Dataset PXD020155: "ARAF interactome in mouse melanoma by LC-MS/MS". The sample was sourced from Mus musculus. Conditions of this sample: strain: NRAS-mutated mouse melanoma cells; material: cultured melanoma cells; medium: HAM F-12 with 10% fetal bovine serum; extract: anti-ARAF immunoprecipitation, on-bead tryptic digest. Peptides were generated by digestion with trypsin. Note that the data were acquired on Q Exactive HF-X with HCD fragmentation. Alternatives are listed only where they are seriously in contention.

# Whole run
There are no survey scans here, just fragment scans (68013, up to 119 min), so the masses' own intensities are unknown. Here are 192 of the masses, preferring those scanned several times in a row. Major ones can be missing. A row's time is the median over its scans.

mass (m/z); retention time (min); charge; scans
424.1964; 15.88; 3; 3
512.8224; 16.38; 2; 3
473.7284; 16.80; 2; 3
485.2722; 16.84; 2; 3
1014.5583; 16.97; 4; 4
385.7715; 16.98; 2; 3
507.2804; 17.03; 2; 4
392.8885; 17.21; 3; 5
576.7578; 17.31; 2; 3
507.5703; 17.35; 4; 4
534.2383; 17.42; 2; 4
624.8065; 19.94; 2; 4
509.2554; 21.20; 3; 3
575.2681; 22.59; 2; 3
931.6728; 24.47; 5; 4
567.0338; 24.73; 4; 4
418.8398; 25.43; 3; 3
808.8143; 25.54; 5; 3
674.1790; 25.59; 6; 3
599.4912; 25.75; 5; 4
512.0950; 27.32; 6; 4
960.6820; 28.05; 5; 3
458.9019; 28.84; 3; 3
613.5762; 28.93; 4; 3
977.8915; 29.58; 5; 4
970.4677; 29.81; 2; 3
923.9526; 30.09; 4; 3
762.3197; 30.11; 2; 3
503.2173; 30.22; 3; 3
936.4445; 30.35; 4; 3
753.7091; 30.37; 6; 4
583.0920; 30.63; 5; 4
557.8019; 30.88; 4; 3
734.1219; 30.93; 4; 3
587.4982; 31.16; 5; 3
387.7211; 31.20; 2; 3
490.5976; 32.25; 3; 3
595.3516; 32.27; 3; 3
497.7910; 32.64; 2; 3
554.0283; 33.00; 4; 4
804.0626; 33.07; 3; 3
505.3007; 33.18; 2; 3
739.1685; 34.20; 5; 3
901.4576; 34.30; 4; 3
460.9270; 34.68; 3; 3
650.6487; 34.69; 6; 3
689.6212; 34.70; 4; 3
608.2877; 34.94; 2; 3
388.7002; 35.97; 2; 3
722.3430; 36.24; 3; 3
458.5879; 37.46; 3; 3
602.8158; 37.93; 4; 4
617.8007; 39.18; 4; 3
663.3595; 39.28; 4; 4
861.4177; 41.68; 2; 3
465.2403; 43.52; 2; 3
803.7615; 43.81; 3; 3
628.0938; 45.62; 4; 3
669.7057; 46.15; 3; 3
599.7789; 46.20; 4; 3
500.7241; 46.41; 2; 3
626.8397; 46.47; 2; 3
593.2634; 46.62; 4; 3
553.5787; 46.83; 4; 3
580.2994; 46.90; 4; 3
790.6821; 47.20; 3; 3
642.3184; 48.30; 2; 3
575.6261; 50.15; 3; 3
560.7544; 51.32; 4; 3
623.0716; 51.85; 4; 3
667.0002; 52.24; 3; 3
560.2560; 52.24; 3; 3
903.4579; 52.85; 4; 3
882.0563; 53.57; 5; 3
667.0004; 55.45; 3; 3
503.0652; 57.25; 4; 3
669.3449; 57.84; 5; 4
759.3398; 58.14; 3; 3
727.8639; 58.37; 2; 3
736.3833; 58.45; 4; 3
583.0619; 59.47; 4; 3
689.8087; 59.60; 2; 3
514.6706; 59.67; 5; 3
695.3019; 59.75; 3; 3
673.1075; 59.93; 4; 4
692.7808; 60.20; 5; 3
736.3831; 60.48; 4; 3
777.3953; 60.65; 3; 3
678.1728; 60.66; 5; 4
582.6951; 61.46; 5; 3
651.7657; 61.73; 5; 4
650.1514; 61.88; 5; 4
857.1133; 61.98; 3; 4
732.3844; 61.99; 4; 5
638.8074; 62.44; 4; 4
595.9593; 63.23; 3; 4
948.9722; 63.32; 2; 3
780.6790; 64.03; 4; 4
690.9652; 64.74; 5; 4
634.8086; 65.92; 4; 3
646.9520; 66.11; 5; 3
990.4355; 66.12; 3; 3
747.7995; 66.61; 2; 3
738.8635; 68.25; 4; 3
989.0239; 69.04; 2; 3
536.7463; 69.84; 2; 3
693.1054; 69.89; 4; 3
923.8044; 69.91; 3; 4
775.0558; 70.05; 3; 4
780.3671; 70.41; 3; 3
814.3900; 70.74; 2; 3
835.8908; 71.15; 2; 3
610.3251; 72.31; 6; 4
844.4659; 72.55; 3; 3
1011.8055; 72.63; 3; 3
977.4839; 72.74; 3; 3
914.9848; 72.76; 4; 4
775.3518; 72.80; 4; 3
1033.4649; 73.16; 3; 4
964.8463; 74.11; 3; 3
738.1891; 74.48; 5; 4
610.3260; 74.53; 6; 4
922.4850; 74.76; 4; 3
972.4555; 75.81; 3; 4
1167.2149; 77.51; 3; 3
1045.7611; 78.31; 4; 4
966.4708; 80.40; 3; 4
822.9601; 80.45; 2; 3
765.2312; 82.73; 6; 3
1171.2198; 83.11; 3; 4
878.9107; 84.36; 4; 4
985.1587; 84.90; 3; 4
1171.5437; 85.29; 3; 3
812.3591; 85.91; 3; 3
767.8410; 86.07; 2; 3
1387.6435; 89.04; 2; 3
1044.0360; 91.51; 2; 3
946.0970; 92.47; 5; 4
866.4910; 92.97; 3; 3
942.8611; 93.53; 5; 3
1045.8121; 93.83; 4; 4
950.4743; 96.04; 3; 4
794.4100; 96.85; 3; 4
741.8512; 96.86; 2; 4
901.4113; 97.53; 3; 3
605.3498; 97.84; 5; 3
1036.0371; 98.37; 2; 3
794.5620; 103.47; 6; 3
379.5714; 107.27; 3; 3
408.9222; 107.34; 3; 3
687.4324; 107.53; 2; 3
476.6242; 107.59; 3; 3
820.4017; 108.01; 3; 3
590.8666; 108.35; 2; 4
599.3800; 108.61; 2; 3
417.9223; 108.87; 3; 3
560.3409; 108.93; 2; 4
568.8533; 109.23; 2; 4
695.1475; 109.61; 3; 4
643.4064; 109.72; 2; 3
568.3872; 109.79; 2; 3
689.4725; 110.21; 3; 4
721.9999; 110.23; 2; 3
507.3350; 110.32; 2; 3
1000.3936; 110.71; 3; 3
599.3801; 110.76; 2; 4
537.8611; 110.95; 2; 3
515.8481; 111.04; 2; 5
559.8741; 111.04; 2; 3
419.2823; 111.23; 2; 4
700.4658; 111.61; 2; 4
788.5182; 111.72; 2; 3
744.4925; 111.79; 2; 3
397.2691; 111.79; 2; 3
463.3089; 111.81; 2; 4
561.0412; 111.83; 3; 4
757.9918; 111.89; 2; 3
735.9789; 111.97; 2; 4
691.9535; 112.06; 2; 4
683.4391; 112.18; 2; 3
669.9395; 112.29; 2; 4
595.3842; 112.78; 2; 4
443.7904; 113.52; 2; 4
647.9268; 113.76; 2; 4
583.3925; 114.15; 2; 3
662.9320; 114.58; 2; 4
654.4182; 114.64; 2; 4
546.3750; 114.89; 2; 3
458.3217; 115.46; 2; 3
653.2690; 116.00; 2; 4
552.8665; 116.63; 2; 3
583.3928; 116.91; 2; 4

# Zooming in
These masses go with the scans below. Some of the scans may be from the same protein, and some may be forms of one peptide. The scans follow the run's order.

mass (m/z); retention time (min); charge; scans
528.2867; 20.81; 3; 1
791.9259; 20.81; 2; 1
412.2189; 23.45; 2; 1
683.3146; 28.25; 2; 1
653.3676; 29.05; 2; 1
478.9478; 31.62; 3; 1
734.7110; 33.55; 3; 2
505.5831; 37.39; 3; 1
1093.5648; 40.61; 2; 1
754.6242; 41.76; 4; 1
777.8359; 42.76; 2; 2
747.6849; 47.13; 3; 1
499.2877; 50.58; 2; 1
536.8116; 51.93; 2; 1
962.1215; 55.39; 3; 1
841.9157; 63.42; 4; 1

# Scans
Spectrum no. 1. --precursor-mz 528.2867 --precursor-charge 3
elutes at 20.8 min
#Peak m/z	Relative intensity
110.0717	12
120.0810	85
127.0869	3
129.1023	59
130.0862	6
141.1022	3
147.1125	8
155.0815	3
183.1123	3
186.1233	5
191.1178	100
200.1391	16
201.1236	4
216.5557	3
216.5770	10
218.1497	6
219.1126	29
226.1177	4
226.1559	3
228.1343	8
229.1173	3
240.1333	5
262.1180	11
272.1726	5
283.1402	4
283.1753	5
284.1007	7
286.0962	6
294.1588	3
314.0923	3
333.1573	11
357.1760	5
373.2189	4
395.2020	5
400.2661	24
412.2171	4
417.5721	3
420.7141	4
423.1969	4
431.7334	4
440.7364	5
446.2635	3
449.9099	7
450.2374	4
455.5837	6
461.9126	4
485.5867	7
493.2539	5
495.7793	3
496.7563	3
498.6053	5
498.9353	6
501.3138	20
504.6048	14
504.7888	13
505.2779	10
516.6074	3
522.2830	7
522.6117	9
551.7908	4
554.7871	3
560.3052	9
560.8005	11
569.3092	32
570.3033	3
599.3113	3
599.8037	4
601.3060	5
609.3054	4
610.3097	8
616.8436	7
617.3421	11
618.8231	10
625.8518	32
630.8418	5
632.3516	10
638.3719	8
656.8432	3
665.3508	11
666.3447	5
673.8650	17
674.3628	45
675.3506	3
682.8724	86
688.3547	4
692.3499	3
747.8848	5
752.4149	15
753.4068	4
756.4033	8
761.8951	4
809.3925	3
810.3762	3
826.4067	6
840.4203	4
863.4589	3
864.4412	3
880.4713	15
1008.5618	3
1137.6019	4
First choice: AFNLEKQNHTPRK (firm, 99%)
What each peak is:
* 110.0717 = Imm-H
* 120.0810 = Imm-F
* 129.1023 = y1-H2O
* 130.0862 = y1-NH3
* 147.1125 = y1
* 191.1178 = a2
* 200.1391 = int NL-CO
* 219.1126 = b2
* 228.1343 = int NL
* 262.1180 = int FN
* 333.1573 = b3
* 357.1760 = int NLE
* 400.2661 = y3
* 417.5721 = y10³⁺
* 431.7334 = y7-H2O²⁺
* 440.7364 = y7²⁺
* 455.5837 = y11³⁺
* 495.7793 = y8-H2O²⁺
* 501.3138 = y4
* 504.6048 = y12³⁺
* 504.7888 = y8²⁺
* 522.2830 = p-H2O³⁺
* 522.6117 = p-NH3³⁺
* 560.3052 = y9-H2O²⁺
* 560.8005 = y9-NH3²⁺
* 569.3092 = y9²⁺
* 616.8436 = y10-H2O²⁺
* 617.3421 = y10-NH3²⁺
* 625.8518 = y10²⁺
* 638.3719 = y5
* 673.8650 = y11-H2O²⁺
* 674.3628 = y11-NH3²⁺
* 682.8724 = y11²⁺
* 752.4149 = y6
* 756.4033 = y12²⁺
* 880.4713 = y7
* 1008.5618 = y8
* 1137.6019 = y9

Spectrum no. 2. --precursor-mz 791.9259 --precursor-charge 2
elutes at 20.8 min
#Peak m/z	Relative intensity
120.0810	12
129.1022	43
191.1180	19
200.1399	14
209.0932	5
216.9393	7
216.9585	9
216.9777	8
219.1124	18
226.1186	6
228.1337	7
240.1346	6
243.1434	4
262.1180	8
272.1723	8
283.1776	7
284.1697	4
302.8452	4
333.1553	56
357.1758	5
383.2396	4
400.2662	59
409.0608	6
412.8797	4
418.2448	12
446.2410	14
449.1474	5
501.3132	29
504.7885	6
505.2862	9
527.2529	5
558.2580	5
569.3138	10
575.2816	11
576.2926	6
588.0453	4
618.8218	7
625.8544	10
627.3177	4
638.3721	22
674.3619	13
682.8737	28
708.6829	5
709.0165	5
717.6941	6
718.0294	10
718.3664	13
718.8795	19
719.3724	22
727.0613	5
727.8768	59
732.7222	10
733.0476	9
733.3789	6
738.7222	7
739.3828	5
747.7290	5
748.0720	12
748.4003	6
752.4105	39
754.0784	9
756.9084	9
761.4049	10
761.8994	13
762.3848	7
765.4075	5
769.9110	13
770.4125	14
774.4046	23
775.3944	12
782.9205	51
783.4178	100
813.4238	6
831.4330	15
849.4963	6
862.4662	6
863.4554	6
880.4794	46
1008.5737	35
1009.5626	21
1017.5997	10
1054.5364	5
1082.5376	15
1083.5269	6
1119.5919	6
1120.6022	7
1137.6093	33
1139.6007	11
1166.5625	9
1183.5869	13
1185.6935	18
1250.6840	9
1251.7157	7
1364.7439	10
The same neutral mass as scan 1, at another charge and at about the same time. Shared peaks include scan 1's y6, y7, y8, y8²⁺, y9, y9²⁺, y10²⁺ and y11²⁺.
First choice: AFNLEKQNHTPRK (firm, 99%)
What each peak is:
* 120.0810 = Imm-F
* 129.1022 = y1-H2O
* 191.1180 = a2
* 200.1399 = int NL-CO
* 219.1124 = b2
* 228.1337 = int NL
* 262.1180 = int FN
* 333.1553 = b3
* 357.1758 = int NLE
* 383.2396 = y3-NH3
* 400.2662 = y3
* 418.2448 = a4
* 446.2410 = b4
* 501.3132 = y4
* 504.7885 = y8²⁺
* 558.2580 = b5-NH3
* 569.3138 = y9²⁺
* 575.2816 = b5
* 625.8544 = y10²⁺
* 638.3721 = y5
* 674.3619 = y11-NH3²⁺
* 682.8737 = y11²⁺
* 718.8795 = b12²⁺
* 752.4105 = y6
* 782.9205 = p-H2O²⁺
* 783.4178 = p-NH3²⁺
* 813.4238 = b7-H2O
* 831.4330 = b7
* 862.4662 = y7-H2O
* 863.4554 = y7-NH3
* 880.4794 = y7
* 1008.5737 = y8
* 1054.5364 = a9
* 1082.5376 = b9
* 1119.5919 = y9-H2O
* 1120.6022 = y9-NH3
* 1137.6093 = y9
* 1166.5625 = b10-NH3
* 1183.5869 = b10
* 1250.6840 = y10
* 1364.7439 = y11

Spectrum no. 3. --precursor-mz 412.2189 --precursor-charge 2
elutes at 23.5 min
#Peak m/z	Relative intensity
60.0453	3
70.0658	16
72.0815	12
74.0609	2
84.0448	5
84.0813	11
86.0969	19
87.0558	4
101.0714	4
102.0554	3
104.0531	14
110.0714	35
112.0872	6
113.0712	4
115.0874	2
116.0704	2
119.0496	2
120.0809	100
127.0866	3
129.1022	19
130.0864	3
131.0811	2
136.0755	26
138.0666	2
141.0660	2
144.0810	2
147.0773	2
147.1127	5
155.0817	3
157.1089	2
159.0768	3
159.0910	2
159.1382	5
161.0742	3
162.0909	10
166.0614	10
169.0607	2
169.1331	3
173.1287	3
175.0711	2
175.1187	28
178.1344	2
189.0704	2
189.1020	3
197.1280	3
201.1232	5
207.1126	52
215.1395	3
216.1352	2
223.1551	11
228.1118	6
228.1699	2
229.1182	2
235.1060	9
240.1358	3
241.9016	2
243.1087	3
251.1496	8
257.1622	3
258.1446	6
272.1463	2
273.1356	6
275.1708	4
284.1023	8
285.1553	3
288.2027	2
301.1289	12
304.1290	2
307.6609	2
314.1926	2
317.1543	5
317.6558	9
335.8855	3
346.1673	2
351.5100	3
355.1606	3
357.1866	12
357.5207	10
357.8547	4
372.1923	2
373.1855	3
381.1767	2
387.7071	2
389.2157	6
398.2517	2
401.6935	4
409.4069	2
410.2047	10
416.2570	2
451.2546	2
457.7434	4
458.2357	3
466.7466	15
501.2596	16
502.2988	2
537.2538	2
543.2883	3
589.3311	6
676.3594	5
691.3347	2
First choice: FSSLNQK (firm, 99%)
What each peak is:
* 60.0453 = Imm-S
* 84.0448 = Imm-Q-NH3
* 84.0813 = Imm-K-NH3
* 86.0969 = Imm-L/I
* 87.0558 = Imm-N
* 101.0714 = Imm-Q
* 120.0809 = Imm-F
* 129.1022 = y1-H2O
* 130.0864 = y1-NH3
* 147.1127 = y1
* 207.1126 = a2
* 235.1060 = b2
* 257.1622 = y2-H2O
* 258.1446 = y2-NH3
* 275.1708 = y2
* 304.1290 = b3-H2O
* 372.1923 = y3-NH3
* 389.2157 = y3
* 502.2988 = y4
* 589.3311 = y5
* 676.3594 = y6

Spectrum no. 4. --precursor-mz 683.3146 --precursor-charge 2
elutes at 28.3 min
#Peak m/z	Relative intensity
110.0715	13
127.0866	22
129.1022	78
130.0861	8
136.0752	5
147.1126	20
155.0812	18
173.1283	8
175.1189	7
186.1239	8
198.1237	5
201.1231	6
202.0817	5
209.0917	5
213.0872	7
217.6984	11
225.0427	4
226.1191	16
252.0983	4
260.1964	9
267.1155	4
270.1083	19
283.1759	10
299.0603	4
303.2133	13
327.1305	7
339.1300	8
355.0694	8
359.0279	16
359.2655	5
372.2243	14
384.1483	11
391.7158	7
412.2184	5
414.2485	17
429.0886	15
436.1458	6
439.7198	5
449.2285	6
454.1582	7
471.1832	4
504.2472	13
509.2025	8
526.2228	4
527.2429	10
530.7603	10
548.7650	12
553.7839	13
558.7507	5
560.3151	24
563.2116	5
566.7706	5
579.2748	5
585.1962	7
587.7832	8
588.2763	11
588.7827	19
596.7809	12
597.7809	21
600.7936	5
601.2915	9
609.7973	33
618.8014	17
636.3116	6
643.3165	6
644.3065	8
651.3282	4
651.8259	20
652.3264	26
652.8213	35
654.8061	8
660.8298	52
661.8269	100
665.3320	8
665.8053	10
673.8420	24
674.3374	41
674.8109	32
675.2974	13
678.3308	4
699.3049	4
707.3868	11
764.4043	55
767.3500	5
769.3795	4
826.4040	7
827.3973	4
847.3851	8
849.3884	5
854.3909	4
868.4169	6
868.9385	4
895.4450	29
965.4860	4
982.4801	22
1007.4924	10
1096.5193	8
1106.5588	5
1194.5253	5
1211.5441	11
First choice: GPDNSMGFGAERK (firm, 99%)
What each peak is:
* 127.0866 = a2
* 129.1022 = y1-H2O
* 130.0861 = y1-NH3
* 147.1126 = y1
* 155.0812 = b2
* 252.0983 = b3-H2O
* 270.1083 = b3
* 303.2133 = y2
* 327.1305 = int PDN
* 384.1483 = b4
* 414.2485 = y3-H2O
* 454.1582 = b5-NH3
* 471.1832 = b5
* 548.7650 = y10²⁺
* 560.3151 = y5
* 585.1962 = b6-NH3
* 654.8061 = y12²⁺
* 707.3868 = y6
* 764.4043 = y7
* 895.4450 = y8
* 982.4801 = y9
* 1096.5193 = y10
* 1194.5253 = y11-NH3
* 1211.5441 = y11

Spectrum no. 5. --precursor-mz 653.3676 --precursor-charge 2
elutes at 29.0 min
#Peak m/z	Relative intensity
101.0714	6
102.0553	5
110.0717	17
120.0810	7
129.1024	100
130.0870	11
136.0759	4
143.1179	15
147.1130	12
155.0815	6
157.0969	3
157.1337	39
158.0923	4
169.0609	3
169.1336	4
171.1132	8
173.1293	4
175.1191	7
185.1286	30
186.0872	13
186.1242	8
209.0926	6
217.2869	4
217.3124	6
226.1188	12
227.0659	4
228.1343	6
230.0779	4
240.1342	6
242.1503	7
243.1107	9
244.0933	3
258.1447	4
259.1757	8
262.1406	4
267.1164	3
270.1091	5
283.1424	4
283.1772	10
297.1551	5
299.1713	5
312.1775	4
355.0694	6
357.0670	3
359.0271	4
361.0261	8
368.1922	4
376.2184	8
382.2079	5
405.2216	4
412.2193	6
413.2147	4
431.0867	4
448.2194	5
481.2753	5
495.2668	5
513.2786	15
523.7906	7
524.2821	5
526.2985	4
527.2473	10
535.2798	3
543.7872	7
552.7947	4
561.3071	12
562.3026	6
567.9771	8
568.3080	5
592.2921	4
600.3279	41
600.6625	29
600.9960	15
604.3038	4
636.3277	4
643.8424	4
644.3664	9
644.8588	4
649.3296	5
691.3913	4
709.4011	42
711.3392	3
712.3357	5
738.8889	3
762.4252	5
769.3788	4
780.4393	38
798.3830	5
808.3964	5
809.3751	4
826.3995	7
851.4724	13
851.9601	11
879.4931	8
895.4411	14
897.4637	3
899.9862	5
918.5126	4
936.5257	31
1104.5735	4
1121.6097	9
First choice: QLQKDKQVYR (good, 85%)
What each peak is:
* 101.0714 = a1
* 136.0759 = Imm-Y
* 158.0923 = y1-NH3
* 175.1191 = y1
* 242.1503 = b2
* 481.2753 = b4-NH3
* 523.7906 = y8-H2O²⁺
* 524.2821 = y8-NH3²⁺
* 644.3664 = p-H2O²⁺
* 644.8588 = p-NH3²⁺
* 851.4724 = b7-H2O
* 918.5126 = y7-H2O
* 936.5257 = y7

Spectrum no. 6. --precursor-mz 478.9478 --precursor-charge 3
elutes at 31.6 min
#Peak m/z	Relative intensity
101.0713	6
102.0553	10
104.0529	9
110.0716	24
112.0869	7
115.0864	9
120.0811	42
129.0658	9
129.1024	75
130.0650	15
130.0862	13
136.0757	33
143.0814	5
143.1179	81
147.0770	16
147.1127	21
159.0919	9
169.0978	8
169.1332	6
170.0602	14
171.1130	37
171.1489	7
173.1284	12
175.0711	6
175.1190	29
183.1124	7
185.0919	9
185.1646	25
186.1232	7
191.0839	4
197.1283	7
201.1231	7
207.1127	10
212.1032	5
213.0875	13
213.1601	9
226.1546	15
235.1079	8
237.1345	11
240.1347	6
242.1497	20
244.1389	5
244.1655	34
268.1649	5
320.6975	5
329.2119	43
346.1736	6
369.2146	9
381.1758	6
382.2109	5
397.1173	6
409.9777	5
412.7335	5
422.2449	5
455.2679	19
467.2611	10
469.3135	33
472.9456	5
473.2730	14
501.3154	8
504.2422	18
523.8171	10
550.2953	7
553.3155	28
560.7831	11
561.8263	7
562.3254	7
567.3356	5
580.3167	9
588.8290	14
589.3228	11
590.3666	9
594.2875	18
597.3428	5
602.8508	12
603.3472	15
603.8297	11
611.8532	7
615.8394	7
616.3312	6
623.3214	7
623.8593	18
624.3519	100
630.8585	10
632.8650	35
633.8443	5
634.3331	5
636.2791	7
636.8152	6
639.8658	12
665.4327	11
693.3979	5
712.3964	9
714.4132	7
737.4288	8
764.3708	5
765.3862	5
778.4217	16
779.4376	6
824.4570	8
First choice: AVAAPRPDRLVNR (firm, 99%)
What each peak is:
* 112.0869 = Imm-R-NH3
* 143.1179 = a2
* 171.1130 = b2
* 175.1190 = y1
* 240.1347 = int AAP
* 242.1497 = b3
* 320.6975 = y5-NH3²⁺
* 329.2119 = y5²⁺
* 422.2449 = y11³⁺
* 455.2679 = y12³⁺
* 472.9456 = p-H2O³⁺
* 473.2730 = p-NH3³⁺
* 501.3154 = y4
* 553.3155 = y9-NH3²⁺
* 561.8263 = y9²⁺
* 562.3254 = y9²⁺ isotope
* 588.8290 = y10-NH3²⁺
* 597.3428 = y10²⁺
* 623.8593 = y11-H2O²⁺
* 624.3519 = y11-NH3²⁺
* 630.8585 = b12²⁺
* 632.8650 = y11²⁺
* 778.4217 = b8

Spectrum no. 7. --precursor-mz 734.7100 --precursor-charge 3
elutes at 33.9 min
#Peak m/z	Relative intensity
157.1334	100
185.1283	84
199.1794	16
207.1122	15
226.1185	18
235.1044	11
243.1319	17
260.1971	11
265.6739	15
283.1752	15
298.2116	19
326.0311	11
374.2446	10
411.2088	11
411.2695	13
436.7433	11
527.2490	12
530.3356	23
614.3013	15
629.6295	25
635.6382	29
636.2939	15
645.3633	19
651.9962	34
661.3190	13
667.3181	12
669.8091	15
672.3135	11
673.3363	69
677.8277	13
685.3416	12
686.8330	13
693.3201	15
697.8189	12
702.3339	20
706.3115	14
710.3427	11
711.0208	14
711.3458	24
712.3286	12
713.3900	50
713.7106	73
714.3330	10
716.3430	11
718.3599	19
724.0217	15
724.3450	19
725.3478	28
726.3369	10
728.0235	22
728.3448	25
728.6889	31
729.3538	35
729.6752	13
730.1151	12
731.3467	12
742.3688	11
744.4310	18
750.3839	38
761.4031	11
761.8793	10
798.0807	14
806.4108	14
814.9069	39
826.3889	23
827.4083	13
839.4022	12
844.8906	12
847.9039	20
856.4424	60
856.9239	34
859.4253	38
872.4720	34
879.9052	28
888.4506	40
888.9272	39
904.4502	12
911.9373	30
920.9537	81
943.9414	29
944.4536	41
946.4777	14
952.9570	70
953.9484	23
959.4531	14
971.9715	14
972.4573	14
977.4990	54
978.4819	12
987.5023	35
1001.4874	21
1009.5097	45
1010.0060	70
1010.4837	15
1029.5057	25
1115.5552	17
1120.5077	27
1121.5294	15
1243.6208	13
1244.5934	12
First choice: ALIEM[+15.9949]EKQQQDQVDRNIK (firm, 99%)
What each peak is:
* 157.1334 = a2
* 185.1283 = b2
* 260.1971 = y2
* 265.6739 = y4²⁺
* 298.2116 = b3
* 374.2446 = y3
* 436.7433 = y7²⁺
* 530.3356 = y4
* 635.6382 = y15³⁺
* 645.3633 = y5
* 673.3363 = y16³⁺
* 677.8277 = y11-NH3²⁺
* 744.4310 = y6
* 806.4108 = y13-NH3²⁺
* 814.9069 = y13²⁺
* 856.4424 = y14-CH4SO²⁺
* 888.4506 = y14²⁺
* 920.9537 = y15-CH4SO²⁺
* 943.9414 = y15-H2O²⁺
* 944.4536 = y15-NH3²⁺
* 952.9570 = y15²⁺
* 971.9715 = b16²⁺
* 977.4990 = y16-CH4SO²⁺
* 987.5023 = y8
* 1009.5097 = y16²⁺
* 1010.0060 = y16²⁺ isotope
* 1243.6208 = y10

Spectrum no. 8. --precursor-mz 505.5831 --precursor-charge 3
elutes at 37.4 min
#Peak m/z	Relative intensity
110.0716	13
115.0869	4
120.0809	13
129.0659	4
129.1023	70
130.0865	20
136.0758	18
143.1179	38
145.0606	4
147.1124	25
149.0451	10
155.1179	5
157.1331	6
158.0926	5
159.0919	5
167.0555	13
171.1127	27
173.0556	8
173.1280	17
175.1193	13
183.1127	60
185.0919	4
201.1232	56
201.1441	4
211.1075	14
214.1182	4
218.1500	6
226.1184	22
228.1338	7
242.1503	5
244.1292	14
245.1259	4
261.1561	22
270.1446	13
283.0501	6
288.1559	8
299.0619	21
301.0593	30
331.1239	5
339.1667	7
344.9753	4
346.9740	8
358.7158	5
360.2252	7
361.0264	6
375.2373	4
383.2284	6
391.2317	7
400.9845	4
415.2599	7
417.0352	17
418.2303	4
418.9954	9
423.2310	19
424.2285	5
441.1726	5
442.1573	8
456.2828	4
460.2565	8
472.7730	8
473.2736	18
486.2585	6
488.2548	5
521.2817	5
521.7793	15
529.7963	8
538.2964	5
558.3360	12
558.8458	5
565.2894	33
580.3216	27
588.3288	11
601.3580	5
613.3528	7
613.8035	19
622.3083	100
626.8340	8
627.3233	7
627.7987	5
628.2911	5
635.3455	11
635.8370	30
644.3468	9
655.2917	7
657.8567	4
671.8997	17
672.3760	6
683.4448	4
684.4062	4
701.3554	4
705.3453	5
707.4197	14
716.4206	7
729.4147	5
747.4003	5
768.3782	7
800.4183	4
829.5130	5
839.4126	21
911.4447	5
First choice: DGVNSANRYYLSR (firm, 99%)
What each peak is:
* 136.0758 = Imm-Y
* 145.0606 = a2
* 158.0926 = y1-NH3
* 173.0556 = b2
* 175.1193 = y1
* 244.1292 = a3
* 245.1259 = y2-NH3
* 375.2373 = y3
* 486.2585 = y7²⁺
* 521.2817 = y4-NH3
* 521.7793 = y8²⁺
* 538.2964 = y4
* 565.2894 = y9²⁺
* 613.8035 = y10-NH3²⁺
* 622.3083 = y10²⁺
* 701.3554 = y5

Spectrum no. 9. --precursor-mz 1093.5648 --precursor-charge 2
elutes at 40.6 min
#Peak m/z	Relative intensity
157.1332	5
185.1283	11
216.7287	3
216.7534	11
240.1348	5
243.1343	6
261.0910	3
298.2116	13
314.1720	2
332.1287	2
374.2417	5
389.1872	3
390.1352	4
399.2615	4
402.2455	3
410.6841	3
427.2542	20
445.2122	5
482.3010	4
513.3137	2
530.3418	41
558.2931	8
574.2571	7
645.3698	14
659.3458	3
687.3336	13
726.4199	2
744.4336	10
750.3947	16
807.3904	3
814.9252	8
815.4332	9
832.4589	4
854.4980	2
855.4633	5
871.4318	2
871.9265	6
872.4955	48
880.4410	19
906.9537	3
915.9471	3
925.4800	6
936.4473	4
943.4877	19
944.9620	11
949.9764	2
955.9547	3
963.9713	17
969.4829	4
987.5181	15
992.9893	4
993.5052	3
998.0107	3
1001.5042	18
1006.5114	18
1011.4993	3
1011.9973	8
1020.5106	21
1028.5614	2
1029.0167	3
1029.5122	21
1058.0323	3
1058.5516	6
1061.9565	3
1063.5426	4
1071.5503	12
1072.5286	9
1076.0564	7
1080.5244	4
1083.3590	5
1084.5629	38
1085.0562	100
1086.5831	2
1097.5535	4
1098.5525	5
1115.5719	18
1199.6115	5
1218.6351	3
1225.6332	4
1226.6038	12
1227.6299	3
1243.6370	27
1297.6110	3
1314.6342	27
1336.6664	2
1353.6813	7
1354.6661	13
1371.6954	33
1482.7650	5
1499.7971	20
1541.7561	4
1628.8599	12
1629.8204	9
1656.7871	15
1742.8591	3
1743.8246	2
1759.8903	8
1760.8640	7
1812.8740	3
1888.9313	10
Relative to scan 7, this peptide measures about 15.99 Da lighter. Shared peaks include that scan's b3, y3, y4, y5, y6, y8, y10 and y13²⁺. Shifted by that mass, divided by the ion's charge: that scan's b16²⁺ to 963.9713, y14²⁺ to 880.4410, y15²⁺ to 944.9620, y16²⁺ to 1001.5042.
First choice: ALIEMEKQQQDQVDRNIK (firm, 99%)
What each peak is:
* 157.1332 = a2
* 185.1283 = b2
* 243.1343 = int IE
* 261.0910 = int EM
* 298.2116 = b3
* 374.2417 = y3
* 389.1872 = int MEK
* 390.1352 = int EME
* 399.2615 = a4
* 427.2542 = b4
* 513.3137 = y4-NH3
* 530.3418 = y4
* 558.2931 = b5
* 645.3698 = y5
* 659.3458 = a6
* 687.3336 = b6
* 726.4199 = y6-H2O
* 744.4336 = y6
* 750.3947 = y12²⁺
* 814.9252 = y13²⁺
* 815.4332 = b7
* 854.4980 = y7-H2O
* 855.4633 = y7-NH3
* 871.4318 = y14-H2O²⁺
* 871.9265 = y14-NH3²⁺
* 872.4955 = y7
* 880.4410 = y14²⁺
* 906.9537 = b15²⁺
* 925.4800 = b8-H2O
* 936.4473 = y15-NH3²⁺
* 943.4877 = b8
* 944.9620 = y15²⁺
* 963.9713 = b16²⁺
* 987.5181 = y8
* 992.9893 = y16-NH3²⁺
* 1001.5042 = y16²⁺
* 1011.4993 = b17-H2O²⁺
* 1011.9973 = b17-NH3²⁺
* 1020.5106 = b17²⁺
* 1058.0323 = y17²⁺
* 1071.5503 = b9
* 1084.5629 = p-H2O²⁺
* 1085.0562 = p-NH3²⁺
* 1097.5535 = y9-H2O
* 1098.5525 = y9-NH3
* 1115.5719 = y9
* 1199.6115 = b10
* 1225.6332 = y10-H2O
* 1226.6038 = y10-NH3
* 1243.6370 = y10
* 1297.6110 = b11-NH3
* 1314.6342 = b11
* 1353.6813 = y11-H2O
* 1354.6661 = y11-NH3
* 1371.6954 = y11
* 1482.7650 = y12-NH3
* 1499.7971 = y12
* 1541.7561 = b13
* 1628.8599 = y13
* 1656.7871 = b14
* 1742.8591 = y14-NH3
* 1759.8903 = y14
* 1812.8740 = b15
* 1888.9313 = y15

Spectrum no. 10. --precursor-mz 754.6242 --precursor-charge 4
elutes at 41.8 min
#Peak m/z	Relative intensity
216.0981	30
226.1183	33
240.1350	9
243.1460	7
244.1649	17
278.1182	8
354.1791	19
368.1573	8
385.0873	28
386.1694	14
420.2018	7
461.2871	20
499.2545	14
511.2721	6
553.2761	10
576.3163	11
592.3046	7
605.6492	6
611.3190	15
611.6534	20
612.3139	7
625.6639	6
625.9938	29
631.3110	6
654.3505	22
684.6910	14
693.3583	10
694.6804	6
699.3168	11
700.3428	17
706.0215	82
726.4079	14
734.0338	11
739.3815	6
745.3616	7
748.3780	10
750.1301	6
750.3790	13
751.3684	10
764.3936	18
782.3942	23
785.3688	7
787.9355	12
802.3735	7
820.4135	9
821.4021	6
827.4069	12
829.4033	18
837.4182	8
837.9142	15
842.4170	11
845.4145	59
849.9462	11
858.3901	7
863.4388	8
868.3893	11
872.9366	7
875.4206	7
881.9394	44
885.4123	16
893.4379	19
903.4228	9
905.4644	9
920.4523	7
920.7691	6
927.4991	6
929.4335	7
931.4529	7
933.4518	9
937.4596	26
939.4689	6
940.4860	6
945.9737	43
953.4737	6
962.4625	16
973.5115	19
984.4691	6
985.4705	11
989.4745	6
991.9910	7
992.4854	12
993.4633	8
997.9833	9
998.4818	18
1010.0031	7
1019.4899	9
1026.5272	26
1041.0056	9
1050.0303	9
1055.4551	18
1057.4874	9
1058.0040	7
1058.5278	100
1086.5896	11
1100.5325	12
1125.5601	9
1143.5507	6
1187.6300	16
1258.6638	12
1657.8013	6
First choice: GTVSFHSHSDHRFLGTVEKEATFSNPK (good, 90%)
What each peak is:
* 240.1350 = b3-H2O
* 244.1649 = y2
* 511.2721 = y9²⁺
* 592.3046 = y5
* 654.3505 = y17³⁺
* 693.3583 = y6
* 750.1301 = p-H2O⁴⁺
* 750.3790 = p-NH3⁴⁺
* 751.3684 = b20³⁺
* 764.3936 = y7
* 875.4206 = y8-H2O
* 893.4379 = y8
* 933.4518 = b17²⁺
* 989.4745 = b18-NH3²⁺
* 997.9833 = b18²⁺
* 998.4818 = b18²⁺ isotope
* 1055.4551 = b10
Another precursor seems to contribute: NTSTINNGTPQQAQSM[+15.9949]AATIKPGDDWKK (4+, m/z 755.37): b2 216.0981, y3 461.2871, y4 576.3163, b8 802.3735, y7 845.4145, b9 903.4228, y8 973.5115, y9 1086.5896

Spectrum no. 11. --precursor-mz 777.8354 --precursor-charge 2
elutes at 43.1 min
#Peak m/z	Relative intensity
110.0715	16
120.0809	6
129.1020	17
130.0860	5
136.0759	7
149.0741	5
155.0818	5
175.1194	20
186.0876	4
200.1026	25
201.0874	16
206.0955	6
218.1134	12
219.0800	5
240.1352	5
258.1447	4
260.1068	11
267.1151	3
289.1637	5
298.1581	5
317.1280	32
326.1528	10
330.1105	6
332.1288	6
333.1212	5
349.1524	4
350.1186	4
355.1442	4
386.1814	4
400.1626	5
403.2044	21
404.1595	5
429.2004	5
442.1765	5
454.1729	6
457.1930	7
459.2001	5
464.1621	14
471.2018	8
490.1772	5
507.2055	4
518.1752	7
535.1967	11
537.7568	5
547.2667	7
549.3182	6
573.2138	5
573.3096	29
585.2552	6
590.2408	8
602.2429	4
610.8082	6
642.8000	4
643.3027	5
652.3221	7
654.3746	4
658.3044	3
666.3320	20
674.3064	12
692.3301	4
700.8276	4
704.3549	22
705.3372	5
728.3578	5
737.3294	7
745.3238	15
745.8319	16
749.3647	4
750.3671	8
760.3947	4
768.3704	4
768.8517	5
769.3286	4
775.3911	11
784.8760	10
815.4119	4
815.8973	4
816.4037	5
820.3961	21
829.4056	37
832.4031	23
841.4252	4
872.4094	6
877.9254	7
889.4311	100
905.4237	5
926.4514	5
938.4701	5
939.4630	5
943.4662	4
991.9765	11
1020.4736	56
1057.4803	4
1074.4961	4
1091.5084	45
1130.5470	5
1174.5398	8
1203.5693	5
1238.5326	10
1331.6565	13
First choice: MGQM[+15.9949]AMGGAMGINNR (firm, 98%)
What each peak is:
* 175.1194 = y1
* 186.0876 = int GQ
* 219.0800 = int M[+15.9949]A
* 260.1068 = int AMG
* 289.1637 = y2
* 317.1280 = b3
* 333.1212 = int GQM[+15.9949]
* 350.1186 = int M[+15.9949]AM
* 386.1814 = y3-NH3
* 400.1626 = b4-CH4SO
* 403.2044 = y3
* 404.1595 = int GQM[+15.9949]A
* 464.1621 = b4
* 471.2018 = b5-CH4SO
* 507.2055 = a5
* 518.1752 = b5-NH3
* 535.1967 = b5
* 573.3096 = y5
* 602.2429 = b6-CH4SO
* 704.3549 = y6
* 745.8319 = p-CH4SO²⁺
* 769.3286 = p-NH3²⁺
* 775.3911 = y7
* 832.4031 = y8
* 872.4094 = y9-NH3
* 889.4311 = y9
* 1020.4736 = y10
* 1074.4961 = y11-NH3
* 1091.5084 = y11
* 1174.5398 = y12-CH4SO
* 1238.5326 = y12

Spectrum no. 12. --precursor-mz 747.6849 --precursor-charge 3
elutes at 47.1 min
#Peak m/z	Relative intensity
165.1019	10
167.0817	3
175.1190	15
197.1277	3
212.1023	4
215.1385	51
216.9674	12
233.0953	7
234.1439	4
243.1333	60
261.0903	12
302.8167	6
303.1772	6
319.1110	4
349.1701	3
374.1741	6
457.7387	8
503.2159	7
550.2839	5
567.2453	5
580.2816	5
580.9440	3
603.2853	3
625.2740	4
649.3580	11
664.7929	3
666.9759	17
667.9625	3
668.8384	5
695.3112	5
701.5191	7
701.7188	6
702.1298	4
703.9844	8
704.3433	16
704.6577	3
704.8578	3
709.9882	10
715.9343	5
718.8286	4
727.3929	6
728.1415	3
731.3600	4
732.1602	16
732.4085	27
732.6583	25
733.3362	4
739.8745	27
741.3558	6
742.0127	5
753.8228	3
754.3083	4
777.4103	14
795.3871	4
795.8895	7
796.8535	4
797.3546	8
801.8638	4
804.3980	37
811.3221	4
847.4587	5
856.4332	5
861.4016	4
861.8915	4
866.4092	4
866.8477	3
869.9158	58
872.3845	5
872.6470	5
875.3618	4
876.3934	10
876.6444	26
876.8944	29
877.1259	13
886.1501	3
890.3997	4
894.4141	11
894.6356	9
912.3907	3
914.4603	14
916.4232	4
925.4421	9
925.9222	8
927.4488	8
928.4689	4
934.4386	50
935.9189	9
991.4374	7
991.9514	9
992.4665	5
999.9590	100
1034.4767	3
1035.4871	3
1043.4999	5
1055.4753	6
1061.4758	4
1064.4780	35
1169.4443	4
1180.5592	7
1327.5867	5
First choice: LEMEMEAARHEHQVMLMR (firm, 99%)
What each peak is:
* 175.1190 = y1
* 215.1385 = a2
* 233.0953 = int EM-CO
* 243.1333 = b2
* 261.0903 = int EM
* 374.1741 = b3
* 457.7387 = y7²⁺
* 503.2159 = b4
* 550.2839 = y4
* 649.3580 = y5
* 666.9759 = y16³⁺
* 668.8384 = y10²⁺
* 709.9882 = y17³⁺
* 731.3600 = y12-NH3²⁺
* 739.8745 = y12²⁺
* 742.0127 = p-NH3³⁺
* 777.4103 = y6
* 795.3871 = y13-H2O²⁺
* 795.8895 = y13-NH3²⁺
* 796.8535 = b13²⁺
* 804.3980 = y13²⁺
* 861.4016 = y14-NH3²⁺
* 869.9158 = y14²⁺
* 914.4603 = y7
* 925.4421 = y15-H2O²⁺
* 925.9222 = y15-NH3²⁺
* 934.4386 = y15²⁺
* 991.4374 = y16-NH3²⁺
* 999.9590 = y16²⁺
* 1055.4753 = y17-H2O²⁺
* 1061.4758 = b9
* 1064.4780 = y17²⁺
* 1180.5592 = y9
* 1327.5867 = b11

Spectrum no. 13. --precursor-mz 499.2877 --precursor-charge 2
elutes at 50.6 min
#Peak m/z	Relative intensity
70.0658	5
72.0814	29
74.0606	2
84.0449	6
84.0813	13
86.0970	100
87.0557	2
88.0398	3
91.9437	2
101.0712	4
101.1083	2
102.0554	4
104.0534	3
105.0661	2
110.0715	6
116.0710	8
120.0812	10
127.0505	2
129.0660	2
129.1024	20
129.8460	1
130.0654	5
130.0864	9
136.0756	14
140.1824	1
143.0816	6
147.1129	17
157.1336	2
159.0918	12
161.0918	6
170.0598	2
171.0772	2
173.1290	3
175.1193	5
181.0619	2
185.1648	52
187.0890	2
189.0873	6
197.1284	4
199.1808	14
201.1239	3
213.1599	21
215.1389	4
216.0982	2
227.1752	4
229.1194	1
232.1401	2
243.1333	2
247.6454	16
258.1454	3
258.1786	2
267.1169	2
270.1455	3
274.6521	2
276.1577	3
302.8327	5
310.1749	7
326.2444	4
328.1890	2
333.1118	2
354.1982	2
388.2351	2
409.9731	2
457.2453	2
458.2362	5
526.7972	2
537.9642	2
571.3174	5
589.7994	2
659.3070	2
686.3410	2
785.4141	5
First choice: VIVDIPEGR (firm, 99%)
What each peak is:
* 70.0658 = Imm-P
* 72.0814 = Imm-V
* 84.0449 = Imm-E-H2O
* 86.0970 = Imm-L/I
* 88.0398 = Imm-D
* 102.0554 = Imm-E
* 175.1193 = y1
* 185.1648 = a2
* 201.1239 = int DI-CO
* 213.1599 = b2
* 229.1194 = int DI
* 232.1401 = y2
* 328.1890 = int IVD
* 458.2362 = y4
* 571.3174 = y5
* 686.3410 = y6
* 785.4141 = y7

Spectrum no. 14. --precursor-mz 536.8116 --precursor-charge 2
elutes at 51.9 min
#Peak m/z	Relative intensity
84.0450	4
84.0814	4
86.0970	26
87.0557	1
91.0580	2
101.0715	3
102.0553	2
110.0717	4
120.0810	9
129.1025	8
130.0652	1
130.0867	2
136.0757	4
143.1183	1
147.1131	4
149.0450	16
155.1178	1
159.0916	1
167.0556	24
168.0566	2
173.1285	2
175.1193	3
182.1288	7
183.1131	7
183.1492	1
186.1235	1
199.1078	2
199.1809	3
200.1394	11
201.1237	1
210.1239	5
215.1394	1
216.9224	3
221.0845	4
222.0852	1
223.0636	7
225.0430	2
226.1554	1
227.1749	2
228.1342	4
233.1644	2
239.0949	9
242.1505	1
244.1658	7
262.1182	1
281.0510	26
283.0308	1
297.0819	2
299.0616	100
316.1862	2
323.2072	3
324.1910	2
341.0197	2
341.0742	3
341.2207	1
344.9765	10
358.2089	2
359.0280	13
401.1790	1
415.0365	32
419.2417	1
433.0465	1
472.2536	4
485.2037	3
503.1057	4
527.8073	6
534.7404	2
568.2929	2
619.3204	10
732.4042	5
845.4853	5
First choice: QVLLFNNPK (firm, 99%)
What each peak is:
* 84.0450 = Imm-Q-NH3
* 84.0814 = Imm-K-NH3
* 86.0970 = Imm-L/I
* 87.0557 = Imm-N
* 101.0715 = a1
* 120.0810 = Imm-F
* 129.1025 = y1-H2O
* 130.0867 = y1-NH3
* 147.1131 = y1
* 200.1394 = a2
* 210.1239 = b2-H2O
* 226.1554 = y2-H2O
* 228.1342 = b2
* 244.1658 = y2
* 323.2072 = b3-H2O
* 324.1910 = b3-NH3
* 341.2207 = b3
* 358.2089 = y3
* 472.2536 = y4
* 527.8073 = p-H2O²⁺
* 619.3204 = y5
* 732.4042 = y6
* 845.4853 = y7

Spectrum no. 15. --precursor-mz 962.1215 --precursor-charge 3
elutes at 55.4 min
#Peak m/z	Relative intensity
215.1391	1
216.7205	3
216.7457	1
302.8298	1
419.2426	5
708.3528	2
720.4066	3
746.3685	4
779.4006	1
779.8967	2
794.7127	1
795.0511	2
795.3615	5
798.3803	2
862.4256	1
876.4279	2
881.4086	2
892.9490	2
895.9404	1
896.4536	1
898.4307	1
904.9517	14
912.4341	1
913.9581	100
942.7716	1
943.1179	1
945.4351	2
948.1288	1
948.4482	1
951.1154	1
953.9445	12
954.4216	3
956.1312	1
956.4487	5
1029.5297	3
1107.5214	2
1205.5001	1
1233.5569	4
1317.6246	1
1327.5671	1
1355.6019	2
Relative to scan 12, this peptide measures about 643.31 Da heavier. The peaks in common include scan 12's b11. Moved by the same mass, divided by the ion's charge: that scan's y7²⁺ to 779.4006 (y12²⁺ here), y16³⁺ to 881.4086 (y21³⁺ here).
First choice: LEMEMEAARHEHQVMLMRQDLMR (tentative, 60%)
What each peak is:
* 215.1391 = a2
* 419.2426 = y3
* 779.4006 = y12²⁺
* 779.8967 = y12²⁺ isotope
* 881.4086 = y21³⁺
* 912.4341 = y14²⁺
* 956.1312 = p-H2O³⁺
* 956.4487 = p-NH3³⁺
* 1233.5569 = b20²⁺
* 1327.5671 = b11
* 1355.6019 = b22²⁺

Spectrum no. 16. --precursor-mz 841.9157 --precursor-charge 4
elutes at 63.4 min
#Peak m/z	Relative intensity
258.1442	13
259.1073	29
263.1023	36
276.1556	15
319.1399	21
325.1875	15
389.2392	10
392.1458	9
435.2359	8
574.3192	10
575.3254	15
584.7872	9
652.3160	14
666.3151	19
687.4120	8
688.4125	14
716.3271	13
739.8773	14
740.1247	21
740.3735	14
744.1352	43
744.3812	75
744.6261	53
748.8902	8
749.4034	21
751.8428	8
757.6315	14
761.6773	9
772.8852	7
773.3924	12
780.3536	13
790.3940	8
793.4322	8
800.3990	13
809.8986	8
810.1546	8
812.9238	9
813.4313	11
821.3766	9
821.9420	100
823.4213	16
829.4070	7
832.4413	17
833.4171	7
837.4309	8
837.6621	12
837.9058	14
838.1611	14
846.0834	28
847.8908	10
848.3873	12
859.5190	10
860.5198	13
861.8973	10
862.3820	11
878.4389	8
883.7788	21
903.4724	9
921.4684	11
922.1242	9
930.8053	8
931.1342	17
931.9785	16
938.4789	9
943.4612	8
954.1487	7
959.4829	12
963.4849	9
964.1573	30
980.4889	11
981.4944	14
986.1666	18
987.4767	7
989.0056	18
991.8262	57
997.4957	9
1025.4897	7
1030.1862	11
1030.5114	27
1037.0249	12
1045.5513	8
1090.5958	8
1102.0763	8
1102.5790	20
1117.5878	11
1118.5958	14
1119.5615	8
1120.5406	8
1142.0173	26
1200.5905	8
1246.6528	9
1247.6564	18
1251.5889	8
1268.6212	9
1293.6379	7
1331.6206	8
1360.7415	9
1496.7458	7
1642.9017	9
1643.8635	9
First choice: [+42.0106]-SFDPNLLHNNGHNGYPNGTSAALRETGVIEK (good, 90%)
What each peak is:
* 258.1442 = y2-H2O
* 259.1073 = b2-H2O
* 276.1556 = y2
* 325.1875 = int PNL
* 389.2392 = y3
* 392.1458 = b3
* 716.3271 = b6
* 751.8428 = b13²⁺
* 772.8852 = y29⁴⁺
* 780.3536 = b14²⁺
* 800.3990 = y23³⁺
* 812.9238 = y16-H2O²⁺
* 813.4313 = y16-NH3²⁺
* 821.9420 = y16²⁺
* 829.4070 = b7
* 837.6621 = p-NH3⁴⁺
* 837.9058 = p-NH3⁴⁺ isotope
* 838.1611 = p-NH3⁴⁺ 2nd isotope
* 846.0834 = y24³⁺
* 861.8973 = b15²⁺
* 883.7788 = y25³⁺
* 903.4724 = y17²⁺
* 921.4684 = y26³⁺
* 931.9785 = y18²⁺
* 959.4829 = y27³⁺
* 980.4889 = y19-NH3²⁺
* 989.0056 = y19²⁺
* 991.8262 = y28³⁺
* 1030.1862 = y29³⁺
* 1030.5114 = b29³⁺
* 1251.5889 = b11
* 1268.6212 = y24²⁺
* 1642.9017 = y16

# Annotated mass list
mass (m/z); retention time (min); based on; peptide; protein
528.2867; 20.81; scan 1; AFNLEKQNHTPRK; Nono
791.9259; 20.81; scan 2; AFNLEKQNHTPRK; Nono
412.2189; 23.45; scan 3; FSSLNQK; Inpp5f
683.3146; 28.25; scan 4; GPDNSMGFGAERK; Csde1
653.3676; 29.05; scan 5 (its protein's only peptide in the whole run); QLQKDKQVYR; Gnas (rests on one peptide)
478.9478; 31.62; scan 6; AVAAPRPDRLVNR; Csde1
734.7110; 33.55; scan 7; ALIEM[+15.9949]EKQQQDQVDRNIK; Nono
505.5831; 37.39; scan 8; DGVNSANRYYLSR; Inpp5f
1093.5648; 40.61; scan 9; ALIEMEKQQQDQVDRNIK; Nono
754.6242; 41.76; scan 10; GTVSFHSHSDHRFLGTVEKEATFSNPK; Csde1
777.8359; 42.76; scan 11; MGQM[+15.9949]AMGGAMGINNR; Nono
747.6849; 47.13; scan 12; LEMEMEAARHEHQVMLMR; Nono
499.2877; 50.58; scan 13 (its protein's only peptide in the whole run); VIVDIPEGR; Sh3d19 (rests on one peptide)
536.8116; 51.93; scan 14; QVLLFNNPK; Inpp5f
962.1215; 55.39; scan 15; LEMEMEAARHEHQVMLMRQDLMR (uncertain); Nono, if the peptide is right
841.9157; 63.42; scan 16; [+42.0106]-SFDPNLLHNNGHNGYPNGTSAALRETGVIEK; Csde1

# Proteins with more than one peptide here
- Scans 1, 2, 7, 9, 11 and 12: 4 peptides of Non-POU domain-containing octamer-binding protein (Nono, Q99K48). These scans cover residues 6-18, 275-292, 298-315 and 386-400 of its 473 residues. Scan 15 may belong here too.
- Scans 3, 8 and 14: 3 peptides of Phosphatidylinositide phosphatase SAC2 (Inpp5f, Q8CDA1). These scans cover residues 394-402, 540-552 and 781-787 of its 1132 residues.
- Scans 4, 6, 10 and 16: 4 peptides of Cold shock domain-containing protein E1 (Csde1, Q91W50). These scans cover residues 2-32, 416-442, 744-756 and 778-790 of its 798 residues.